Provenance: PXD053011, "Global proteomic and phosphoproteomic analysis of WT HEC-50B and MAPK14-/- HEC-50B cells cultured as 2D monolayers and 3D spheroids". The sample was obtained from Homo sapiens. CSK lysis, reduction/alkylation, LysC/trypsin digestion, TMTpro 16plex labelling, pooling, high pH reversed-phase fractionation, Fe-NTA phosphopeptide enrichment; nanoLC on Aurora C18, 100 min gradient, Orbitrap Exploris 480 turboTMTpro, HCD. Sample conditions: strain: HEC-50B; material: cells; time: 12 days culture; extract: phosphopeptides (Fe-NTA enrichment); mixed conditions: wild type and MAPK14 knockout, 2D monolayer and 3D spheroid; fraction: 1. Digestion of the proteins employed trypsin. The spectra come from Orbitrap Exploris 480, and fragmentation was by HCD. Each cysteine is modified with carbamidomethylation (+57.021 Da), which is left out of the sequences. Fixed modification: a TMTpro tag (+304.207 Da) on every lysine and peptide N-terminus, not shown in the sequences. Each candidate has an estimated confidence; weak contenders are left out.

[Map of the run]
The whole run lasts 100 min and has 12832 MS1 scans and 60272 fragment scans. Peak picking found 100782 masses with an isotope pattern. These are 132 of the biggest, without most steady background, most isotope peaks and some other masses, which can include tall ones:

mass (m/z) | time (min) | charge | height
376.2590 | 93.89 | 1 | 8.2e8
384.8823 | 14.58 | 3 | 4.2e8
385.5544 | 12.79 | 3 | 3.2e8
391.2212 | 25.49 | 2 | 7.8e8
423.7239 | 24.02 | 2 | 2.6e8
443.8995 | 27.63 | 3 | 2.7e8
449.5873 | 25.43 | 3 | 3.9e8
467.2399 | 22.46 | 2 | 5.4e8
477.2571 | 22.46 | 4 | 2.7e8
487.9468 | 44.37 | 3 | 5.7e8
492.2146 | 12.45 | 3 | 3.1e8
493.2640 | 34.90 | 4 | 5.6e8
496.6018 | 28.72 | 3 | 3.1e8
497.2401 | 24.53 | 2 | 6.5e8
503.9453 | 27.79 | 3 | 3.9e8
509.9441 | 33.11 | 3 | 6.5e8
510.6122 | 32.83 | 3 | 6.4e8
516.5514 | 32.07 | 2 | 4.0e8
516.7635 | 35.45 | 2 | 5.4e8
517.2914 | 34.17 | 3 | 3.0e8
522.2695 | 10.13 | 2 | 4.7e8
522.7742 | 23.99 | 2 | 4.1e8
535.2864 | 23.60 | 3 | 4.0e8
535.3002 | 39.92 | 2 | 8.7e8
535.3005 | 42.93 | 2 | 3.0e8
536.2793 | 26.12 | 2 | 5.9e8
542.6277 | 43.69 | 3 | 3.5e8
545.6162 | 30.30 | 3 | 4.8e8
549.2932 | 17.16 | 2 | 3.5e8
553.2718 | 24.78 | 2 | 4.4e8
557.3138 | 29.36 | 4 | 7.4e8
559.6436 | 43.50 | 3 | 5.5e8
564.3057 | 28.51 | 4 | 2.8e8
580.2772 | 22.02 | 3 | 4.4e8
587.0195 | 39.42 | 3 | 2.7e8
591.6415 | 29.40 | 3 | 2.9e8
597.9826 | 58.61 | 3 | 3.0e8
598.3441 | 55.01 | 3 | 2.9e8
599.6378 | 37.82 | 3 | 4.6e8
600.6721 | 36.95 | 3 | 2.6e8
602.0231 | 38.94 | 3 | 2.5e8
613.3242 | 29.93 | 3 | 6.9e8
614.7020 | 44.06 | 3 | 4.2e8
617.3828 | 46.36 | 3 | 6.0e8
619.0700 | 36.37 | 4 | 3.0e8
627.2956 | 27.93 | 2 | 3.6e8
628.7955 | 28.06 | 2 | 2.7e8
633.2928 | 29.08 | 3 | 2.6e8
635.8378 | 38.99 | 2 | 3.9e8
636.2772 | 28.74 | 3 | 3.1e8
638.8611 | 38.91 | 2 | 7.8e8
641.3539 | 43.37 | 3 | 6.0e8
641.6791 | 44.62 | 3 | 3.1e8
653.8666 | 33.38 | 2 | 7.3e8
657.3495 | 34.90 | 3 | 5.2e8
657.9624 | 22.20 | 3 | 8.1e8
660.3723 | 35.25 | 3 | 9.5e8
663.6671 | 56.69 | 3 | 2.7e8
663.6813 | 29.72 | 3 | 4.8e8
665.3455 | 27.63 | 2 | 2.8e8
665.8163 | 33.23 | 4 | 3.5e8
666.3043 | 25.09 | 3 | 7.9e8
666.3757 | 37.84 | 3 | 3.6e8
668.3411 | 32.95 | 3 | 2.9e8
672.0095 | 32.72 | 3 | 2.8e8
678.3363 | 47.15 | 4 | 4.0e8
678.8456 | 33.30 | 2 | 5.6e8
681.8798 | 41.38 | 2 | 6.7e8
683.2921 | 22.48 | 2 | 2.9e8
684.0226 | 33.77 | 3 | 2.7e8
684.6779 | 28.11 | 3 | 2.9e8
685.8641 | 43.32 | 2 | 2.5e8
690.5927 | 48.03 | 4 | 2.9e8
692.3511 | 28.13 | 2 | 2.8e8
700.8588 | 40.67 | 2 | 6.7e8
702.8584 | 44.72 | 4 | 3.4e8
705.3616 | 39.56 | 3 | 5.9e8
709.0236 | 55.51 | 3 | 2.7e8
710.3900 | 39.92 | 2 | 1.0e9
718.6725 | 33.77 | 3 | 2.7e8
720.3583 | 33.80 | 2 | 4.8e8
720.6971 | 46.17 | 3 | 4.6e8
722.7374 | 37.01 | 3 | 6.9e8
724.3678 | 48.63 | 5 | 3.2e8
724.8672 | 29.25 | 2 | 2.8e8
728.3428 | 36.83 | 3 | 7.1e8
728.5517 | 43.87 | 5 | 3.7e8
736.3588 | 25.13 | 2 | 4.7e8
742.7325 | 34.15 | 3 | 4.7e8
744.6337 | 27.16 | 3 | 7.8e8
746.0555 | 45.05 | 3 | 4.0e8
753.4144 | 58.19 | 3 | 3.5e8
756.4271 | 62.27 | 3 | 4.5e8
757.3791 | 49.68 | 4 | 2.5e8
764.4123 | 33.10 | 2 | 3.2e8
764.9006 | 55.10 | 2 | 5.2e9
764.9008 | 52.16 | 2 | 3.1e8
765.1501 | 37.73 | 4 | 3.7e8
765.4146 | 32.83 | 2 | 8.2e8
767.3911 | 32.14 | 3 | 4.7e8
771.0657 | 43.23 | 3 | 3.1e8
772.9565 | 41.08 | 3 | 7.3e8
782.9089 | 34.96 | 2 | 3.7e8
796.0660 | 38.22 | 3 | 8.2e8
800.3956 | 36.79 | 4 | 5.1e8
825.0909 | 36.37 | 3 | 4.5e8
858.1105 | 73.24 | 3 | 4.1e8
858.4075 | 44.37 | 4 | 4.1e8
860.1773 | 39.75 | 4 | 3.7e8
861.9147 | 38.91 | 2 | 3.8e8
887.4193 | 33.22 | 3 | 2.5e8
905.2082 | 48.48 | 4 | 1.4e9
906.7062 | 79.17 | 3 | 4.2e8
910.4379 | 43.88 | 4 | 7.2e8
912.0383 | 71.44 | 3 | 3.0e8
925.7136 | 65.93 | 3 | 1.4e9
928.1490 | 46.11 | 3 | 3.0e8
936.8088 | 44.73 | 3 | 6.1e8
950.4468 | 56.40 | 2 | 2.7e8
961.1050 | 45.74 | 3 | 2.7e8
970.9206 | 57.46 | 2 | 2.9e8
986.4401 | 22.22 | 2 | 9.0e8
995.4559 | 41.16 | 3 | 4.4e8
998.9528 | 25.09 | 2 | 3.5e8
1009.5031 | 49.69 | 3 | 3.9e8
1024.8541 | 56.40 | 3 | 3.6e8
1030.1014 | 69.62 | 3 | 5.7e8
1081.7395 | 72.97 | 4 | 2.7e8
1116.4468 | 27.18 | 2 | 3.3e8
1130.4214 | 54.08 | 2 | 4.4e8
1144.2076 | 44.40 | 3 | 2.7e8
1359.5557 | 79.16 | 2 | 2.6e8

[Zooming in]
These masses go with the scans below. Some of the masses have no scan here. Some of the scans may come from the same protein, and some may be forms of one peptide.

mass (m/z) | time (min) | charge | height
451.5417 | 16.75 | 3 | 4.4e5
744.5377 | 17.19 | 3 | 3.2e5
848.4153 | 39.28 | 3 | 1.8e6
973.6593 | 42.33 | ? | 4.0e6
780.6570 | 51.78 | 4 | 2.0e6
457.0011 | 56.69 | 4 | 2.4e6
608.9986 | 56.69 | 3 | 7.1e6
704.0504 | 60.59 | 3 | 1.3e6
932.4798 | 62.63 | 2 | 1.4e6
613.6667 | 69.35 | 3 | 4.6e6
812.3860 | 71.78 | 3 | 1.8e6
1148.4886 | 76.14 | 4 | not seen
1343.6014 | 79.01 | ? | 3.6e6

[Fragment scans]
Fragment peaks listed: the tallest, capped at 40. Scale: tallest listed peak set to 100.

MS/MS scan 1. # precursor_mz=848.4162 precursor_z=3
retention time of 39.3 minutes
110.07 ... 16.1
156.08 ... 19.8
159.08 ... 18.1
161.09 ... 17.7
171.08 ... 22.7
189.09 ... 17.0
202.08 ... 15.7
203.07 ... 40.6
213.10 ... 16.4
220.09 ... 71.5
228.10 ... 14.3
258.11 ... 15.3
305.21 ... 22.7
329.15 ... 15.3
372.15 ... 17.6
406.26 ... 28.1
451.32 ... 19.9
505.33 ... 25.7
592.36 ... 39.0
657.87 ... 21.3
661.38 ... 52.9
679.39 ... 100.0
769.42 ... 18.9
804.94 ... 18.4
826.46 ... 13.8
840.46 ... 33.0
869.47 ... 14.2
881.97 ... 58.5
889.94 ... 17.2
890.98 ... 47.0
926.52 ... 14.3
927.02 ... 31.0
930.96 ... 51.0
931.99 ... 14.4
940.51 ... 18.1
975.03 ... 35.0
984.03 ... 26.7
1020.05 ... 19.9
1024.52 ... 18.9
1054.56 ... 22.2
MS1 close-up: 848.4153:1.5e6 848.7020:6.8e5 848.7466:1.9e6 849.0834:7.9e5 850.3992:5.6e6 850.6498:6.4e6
Marked peaks: y2 220.09, b1 406.26, b2 505.33, b3 592.36, b4 679.39, b10^2 657.87, y2-18 202.08, y2-17 203.07, b4-18 661.38, b13-98^2 769.42, b14-98^2 804.94, b15-98^2 840.46, b16-98^2 890.98, b16-18^2 930.96, b17-98^2 940.51, b18-98^2 984.03, int SA 159.08, int TS-28 161.09, int TS-18 171.08, int TS 189.09, intact tag 305.21
Best candidate: TVSSPPTSPRPGS[Phospho]AATVSASTSN 0.60; TVSSPPTS[Phospho]PRPGSAATVSASTSN 0.30; TVSSPPT[Phospho]SPRPGSAATVSASTSN 0.10
The site of the modification is ambiguous.
From: Signal recognition particle subunit SRP72 (SRP72, O76094)

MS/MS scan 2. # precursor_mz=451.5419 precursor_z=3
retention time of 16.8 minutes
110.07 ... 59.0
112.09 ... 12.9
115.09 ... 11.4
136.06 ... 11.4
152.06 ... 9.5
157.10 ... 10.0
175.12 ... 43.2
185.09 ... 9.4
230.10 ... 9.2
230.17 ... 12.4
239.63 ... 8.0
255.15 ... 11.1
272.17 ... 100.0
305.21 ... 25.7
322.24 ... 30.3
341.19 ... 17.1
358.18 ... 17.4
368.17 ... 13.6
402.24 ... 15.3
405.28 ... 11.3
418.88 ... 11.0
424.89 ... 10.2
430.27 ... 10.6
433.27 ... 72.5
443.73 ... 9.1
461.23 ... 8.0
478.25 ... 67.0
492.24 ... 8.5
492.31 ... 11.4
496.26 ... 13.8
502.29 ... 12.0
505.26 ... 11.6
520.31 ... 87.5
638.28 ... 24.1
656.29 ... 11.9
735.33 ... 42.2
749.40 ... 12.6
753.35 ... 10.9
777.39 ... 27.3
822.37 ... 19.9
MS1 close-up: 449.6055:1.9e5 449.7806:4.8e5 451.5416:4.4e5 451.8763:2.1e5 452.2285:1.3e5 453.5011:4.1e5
Marked peaks: y1 175.12, y2 272.17, b1 433.27, b2 520.31, b4 777.39, y2-17 255.15, y3-98 341.19, y4-98 478.25, y4-98^2 239.63, y5-98 638.28, y6-98 735.33, y6-98^2 368.17, y7-98 822.37, b2-18 502.29, b6-98^2 492.24, a1 405.28, a2 492.31, a4 749.40, precursor-98^3 418.88, int SP-28 157.10, int SP 185.09, imm H 110.07, imm R-17 112.09, intact tag 305.21
Best candidate: QSPCHS[Phospho]PR 0.95
From: Nuclear factor of activated T-cells, cytoplasmic 3 (NFATC3, Q12968)

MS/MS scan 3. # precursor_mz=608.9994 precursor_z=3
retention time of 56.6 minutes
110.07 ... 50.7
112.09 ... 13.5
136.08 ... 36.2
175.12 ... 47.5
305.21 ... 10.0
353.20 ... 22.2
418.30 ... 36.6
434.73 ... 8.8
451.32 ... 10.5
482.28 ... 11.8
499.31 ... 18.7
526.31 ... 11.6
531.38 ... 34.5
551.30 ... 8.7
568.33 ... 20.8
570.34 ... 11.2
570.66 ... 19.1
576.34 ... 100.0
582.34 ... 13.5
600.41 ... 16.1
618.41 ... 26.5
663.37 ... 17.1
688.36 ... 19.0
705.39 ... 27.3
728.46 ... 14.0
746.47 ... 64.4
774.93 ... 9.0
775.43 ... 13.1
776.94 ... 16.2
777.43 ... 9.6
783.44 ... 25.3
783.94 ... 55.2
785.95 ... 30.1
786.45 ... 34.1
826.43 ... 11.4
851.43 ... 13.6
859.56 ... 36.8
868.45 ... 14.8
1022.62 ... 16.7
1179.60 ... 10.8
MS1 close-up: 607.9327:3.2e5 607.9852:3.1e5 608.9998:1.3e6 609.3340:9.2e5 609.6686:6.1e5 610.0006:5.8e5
Marked peaks: y1 175.12, y4 499.31, b1 418.30, b2 531.38, b3 618.41, b4 746.47, b5 859.56, b6 1022.62, y4-17 482.28, y5-98 568.33, y6-98 705.39, y6-98^2 353.20, y7-98 868.45, y7-98^2 434.73, b3-18 600.41, b4-18 728.46, b11-98^2 776.94, precursor-98^3 576.34, imm H 110.07, imm R-17 112.09, imm Y 136.08, intact tag 305.21
Best candidate: LLSQLYHS[Phospho]PARR 0.99
From: ELAV-like protein 1 (ELAVL1, Q15717)

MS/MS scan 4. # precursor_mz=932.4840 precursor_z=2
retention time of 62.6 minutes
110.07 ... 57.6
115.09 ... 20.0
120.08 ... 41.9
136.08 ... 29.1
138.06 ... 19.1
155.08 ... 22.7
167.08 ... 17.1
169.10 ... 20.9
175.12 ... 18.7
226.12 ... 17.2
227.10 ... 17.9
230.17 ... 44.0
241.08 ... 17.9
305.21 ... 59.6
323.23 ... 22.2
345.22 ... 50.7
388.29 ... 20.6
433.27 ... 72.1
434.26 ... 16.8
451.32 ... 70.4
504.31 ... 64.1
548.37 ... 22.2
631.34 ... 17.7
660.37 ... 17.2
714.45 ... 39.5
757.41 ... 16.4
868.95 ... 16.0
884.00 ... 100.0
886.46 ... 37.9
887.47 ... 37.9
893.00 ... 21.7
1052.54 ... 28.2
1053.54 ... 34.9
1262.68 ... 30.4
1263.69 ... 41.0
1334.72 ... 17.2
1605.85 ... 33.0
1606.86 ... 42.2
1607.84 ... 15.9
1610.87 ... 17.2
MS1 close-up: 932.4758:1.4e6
Marked peaks: y1 175.12, y3 345.22, y6 660.37, y8 886.46, b1 433.27, b2 504.31, b4 714.45, y10-98 1052.54, y12-98 1262.68, intact tag 305.21, y8+i 887.47, y10-98+i 1053.54, y12-98+i 1263.69
Best candidate: QAPLPS[Phospho]PESLDLGR 0.99
From: Nuclear factor of activated T-cells, cytoplasmic 3 (NFATC3, Q12968)

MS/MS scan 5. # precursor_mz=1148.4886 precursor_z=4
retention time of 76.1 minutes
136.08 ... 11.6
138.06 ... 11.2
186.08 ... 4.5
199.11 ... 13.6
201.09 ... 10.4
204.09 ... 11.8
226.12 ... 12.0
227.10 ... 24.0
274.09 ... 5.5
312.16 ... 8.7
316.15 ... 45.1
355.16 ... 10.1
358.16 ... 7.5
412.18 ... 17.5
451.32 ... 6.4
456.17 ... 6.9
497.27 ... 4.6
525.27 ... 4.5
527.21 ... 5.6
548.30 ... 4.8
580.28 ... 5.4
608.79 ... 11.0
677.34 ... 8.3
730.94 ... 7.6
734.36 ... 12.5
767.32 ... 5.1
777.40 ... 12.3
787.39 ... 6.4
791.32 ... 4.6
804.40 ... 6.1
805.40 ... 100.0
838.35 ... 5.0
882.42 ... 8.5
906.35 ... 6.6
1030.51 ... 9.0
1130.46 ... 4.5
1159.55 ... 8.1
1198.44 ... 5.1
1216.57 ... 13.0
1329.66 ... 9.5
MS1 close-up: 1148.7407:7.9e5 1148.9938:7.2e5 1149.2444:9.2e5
Marked peaks: y3 316.15, b2 548.30, b3 677.34, b4 734.36, b5 805.40, b7 1030.51, b8 1159.55, b9 1216.57, b10 1329.66, y2-18 201.09, b5-18 787.39, a5 777.40, int EP-28 199.11, int PQ 226.12, int EP 227.10, int PVD 312.16, int PQE 355.16, int LED 358.16, int PQEG 412.18, int PDNE 456.17, int PQEGI 525.27, int PDNEA 527.21, imm Y 136.08
Best candidate: NEEGAPQEGILEDMPVDPDNEAYEMPSEEGYQDYEPEA 0.60; other 0.40
From: Alpha-synuclein (SNCA, P37840), if the peptide is right

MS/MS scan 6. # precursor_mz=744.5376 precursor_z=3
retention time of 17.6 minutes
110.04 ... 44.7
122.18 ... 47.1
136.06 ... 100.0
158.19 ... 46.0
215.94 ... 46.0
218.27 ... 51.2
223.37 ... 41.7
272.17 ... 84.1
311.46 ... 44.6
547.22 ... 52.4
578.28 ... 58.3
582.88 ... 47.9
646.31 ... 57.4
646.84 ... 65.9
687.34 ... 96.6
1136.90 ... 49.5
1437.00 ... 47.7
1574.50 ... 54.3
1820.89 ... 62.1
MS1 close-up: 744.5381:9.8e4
Marked peaks: none made
Best candidate: not identified

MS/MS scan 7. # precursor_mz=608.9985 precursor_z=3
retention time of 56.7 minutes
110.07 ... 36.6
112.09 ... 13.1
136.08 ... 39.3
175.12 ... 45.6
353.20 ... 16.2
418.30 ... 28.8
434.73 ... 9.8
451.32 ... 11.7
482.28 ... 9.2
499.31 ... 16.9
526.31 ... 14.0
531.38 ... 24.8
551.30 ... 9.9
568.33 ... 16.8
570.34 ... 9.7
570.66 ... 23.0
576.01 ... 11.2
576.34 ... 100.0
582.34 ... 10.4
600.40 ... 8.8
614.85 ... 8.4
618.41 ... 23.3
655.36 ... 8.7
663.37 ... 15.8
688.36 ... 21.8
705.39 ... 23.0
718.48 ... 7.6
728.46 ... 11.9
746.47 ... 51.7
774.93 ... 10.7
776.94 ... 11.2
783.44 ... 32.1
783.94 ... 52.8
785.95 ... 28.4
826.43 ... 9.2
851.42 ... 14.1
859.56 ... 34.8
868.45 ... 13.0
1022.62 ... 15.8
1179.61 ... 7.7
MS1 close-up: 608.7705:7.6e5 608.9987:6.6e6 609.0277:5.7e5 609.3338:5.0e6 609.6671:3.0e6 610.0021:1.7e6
The same precursor as scan 3 and at about the same time. The peaks in common include scan 3's b1, b2, b3, b4, b5, b6, y1 and y4.
Marked peaks: y1 175.12, y4 499.31, b1 418.30, b2 531.38, b3 618.41, b4 746.47, b5 859.56, b6 1022.62, y4-17 482.28, y5-98 568.33, y6-98 705.39, y6-98^2 353.20, y7-98 868.45, y7-98^2 434.73, y11-98^2 655.36, b3-18 600.40, b4-18 728.46, b8-98^2 614.85, a4 718.48, precursor-98^3 576.34, imm H 110.07, imm R-17 112.09, imm Y 136.08
Best candidate: LLSQLYHS[Phospho]PARR 0.99
From: ELAV-like protein 1 (ELAVL1, Q15717)

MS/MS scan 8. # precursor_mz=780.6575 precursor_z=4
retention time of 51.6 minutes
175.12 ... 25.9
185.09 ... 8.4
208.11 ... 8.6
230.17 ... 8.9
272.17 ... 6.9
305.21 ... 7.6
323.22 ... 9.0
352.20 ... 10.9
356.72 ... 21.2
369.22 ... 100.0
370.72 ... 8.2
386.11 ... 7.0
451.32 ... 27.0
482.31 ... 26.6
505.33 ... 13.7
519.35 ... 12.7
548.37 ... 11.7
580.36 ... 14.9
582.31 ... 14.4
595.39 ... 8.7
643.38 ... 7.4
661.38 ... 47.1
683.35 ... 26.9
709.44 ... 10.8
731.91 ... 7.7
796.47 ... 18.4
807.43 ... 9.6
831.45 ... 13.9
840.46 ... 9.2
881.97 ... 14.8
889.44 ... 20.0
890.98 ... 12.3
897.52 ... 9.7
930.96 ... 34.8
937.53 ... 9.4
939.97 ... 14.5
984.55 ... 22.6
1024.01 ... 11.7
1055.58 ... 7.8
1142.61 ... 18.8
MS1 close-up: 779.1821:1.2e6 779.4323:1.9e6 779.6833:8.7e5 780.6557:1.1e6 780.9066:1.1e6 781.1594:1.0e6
Marked peaks: y1 175.12, y2 272.17, y3 369.22, y4 482.31, y5 595.39, y6 709.44, y7 796.47, y8 897.52, y9 984.55, y10 1055.58, y11 1142.61, b2 505.33, b15^2 889.44, b16^2 939.97, y3-17 352.20, b4-98 661.38, b15-98^2 840.46, b16-98^2 890.98, b16-18^2 930.96, b18-18^2 1024.01, int SP 185.09, intact tag 305.21
Best candidate: TVSS[Phospho]PPTSPRPGSAATVSASTSNIIPPR 0.70; TVS[Phospho]SPPTSPRPGSAATVSASTSNIIPPR 0.15; TVSSPPTS[Phospho]PRPGSAATVSASTSNIIPPR 0.10
The site of the modification is ambiguous.
From: Signal recognition particle subunit SRP72 (SRP72, O76094)

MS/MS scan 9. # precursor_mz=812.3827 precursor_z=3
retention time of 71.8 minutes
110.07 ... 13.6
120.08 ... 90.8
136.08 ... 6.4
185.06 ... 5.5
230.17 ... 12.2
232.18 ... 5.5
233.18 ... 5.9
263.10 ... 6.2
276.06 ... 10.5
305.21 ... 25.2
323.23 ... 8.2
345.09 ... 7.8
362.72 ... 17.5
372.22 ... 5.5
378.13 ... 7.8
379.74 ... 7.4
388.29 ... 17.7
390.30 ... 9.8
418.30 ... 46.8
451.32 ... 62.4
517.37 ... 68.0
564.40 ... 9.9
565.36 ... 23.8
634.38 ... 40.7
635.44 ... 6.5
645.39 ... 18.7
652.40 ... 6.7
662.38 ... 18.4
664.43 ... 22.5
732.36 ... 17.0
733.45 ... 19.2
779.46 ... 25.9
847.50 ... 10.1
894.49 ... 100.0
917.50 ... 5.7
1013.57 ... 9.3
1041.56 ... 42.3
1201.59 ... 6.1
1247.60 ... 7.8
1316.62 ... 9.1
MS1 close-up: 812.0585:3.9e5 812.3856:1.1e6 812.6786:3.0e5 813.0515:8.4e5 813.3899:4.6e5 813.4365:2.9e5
Marked peaks: y1 451.32, y2 565.36, y3 732.36, b1 418.30, b2 517.37, b3 664.43, b4 779.46, b5 894.49, b6 1041.56, b7 1201.59, b8 1316.62, y3-98 634.38, y4-98 733.45, y5-98 847.50, a1 390.30, a6 1013.57, int FD 263.10, int CD 276.06, int FDD 378.13, imm F 120.08, intact tag 305.21
Best candidate: LVFDDFCDSSNVS[Phospho]NK 0.99
From: ORC ubiquitin ligase 1 (OBI1, Q5W0B1)

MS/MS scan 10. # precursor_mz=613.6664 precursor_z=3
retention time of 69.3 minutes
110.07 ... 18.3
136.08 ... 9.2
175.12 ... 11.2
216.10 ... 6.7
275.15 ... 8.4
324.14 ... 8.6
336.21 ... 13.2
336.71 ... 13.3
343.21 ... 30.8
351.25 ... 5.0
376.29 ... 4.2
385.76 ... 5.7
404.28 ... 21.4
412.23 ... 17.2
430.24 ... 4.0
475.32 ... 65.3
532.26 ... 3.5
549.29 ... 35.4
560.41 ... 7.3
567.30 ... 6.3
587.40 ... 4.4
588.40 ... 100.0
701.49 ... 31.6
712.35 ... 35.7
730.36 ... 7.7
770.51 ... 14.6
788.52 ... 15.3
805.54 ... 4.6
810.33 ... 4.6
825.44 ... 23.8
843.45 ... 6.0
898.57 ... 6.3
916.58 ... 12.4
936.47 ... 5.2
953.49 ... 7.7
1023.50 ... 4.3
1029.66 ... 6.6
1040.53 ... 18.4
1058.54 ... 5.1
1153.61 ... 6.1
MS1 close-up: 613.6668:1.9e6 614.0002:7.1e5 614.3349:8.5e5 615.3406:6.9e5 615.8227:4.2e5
Marked peaks: y1 175.12, y3 343.21, y5^2 324.14, y6 810.33, b1 404.28, b2 475.32, b3 588.40, b4 701.49, b5 788.52, b6 916.58, b7 1029.66, y4-98 412.23, y5-98 549.29, y5-98^2 275.15, y6-98 712.35, y7-98 825.44, y8-98 953.49, y9-98 1040.53, y10-98 1153.61, b5-18 770.51, b6-18 898.57, a1 376.29, a3 560.41, int SQ 216.10, imm H 110.07, imm Y 136.08
Best candidate: VALLSQLYHS[Phospho]PAR 0.99
From: ELAV-like protein 1 (ELAVL1, Q15717)

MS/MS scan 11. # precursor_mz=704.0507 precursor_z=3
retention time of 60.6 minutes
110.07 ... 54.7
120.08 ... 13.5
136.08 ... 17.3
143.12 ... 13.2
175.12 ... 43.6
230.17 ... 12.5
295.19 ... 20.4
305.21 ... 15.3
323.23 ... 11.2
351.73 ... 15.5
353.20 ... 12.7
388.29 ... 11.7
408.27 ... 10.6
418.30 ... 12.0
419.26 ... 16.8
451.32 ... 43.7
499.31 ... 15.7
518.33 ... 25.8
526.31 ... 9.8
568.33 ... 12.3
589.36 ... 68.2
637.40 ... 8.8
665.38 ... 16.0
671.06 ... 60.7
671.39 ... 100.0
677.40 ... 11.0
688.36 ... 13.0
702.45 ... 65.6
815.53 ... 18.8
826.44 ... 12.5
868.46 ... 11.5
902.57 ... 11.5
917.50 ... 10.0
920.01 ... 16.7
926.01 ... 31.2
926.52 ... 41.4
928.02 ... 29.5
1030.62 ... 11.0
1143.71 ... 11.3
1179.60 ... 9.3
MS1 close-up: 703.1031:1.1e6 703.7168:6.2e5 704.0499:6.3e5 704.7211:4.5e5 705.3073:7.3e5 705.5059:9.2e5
Marked peaks: y1 175.12, y4 499.31, b1 419.26, b2 518.33, b3 589.36, b4 702.45, b5 815.53, b6 902.57, b7 1030.62, b8 1143.71, y5-98 568.33, y6-98^2 353.20, y7-98 868.46, precursor-98^3 671.06, imm H 110.07, imm Y 136.08, intact tag 305.21, precursor-98^3+i 671.39
Best candidate: NVALLSQLYHS[Phospho]PARR via the M+1 peak 0.99
From: ELAV-like protein 1 (ELAVL1, Q15717)

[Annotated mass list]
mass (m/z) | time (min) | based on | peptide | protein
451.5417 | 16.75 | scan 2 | QSPCHS[Phospho]PR | NFATC3
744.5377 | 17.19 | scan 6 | unknown | -
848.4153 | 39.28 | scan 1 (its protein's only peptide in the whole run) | TVSSPPTSPRPGS[Phospho]AATVSASTSN (site uncertain) | SRP72 (rests on one peptide)
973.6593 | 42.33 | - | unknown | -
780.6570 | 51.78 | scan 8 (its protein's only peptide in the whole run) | TVSS[Phospho]PPTSPRPGSAATVSASTSNIIPPR (site uncertain) | SRP72 (rests on one peptide)
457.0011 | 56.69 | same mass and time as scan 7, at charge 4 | LLSQLYHS[Phospho]PARR | ELAVL1
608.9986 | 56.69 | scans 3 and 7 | LLSQLYHS[Phospho]PARR | ELAVL1
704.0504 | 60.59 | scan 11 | NVALLSQLYHS[Phospho]PARR via the M+1 peak | ELAVL1
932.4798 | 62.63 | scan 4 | QAPLPS[Phospho]PESLDLGR | NFATC3
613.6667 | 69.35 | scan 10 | VALLSQLYHS[Phospho]PAR | ELAVL1
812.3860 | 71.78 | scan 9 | LVFDDFCDSSNVS[Phospho]NK | OBI1
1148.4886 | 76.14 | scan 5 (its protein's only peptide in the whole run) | NEEGAPQEGILEDMPVDPDNEAYEMPSEEGYQDYEPEA (uncertain) | SNCA, if the peptide is right (rests on one peptide)
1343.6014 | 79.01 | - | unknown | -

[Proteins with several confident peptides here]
- Scans 1 and 8: 2 peptides of Signal recognition particle subunit SRP72 (SRP72, O76094). These scans cover residues 618-645 of its 671 residues.
- Scans 2 and 4: 2 peptides of Nuclear factor of activated T-cells, cytoplasmic 3 (NFATC3, Q12968). These scans cover residues 239-246 and 1058-1071 of its 1075 residues.
- Scans 3, 7, 10 and 11: 3 peptides of ELAV-like protein 1 (ELAVL1, Q15717). These scans cover residues 192-206 of its 326 residues.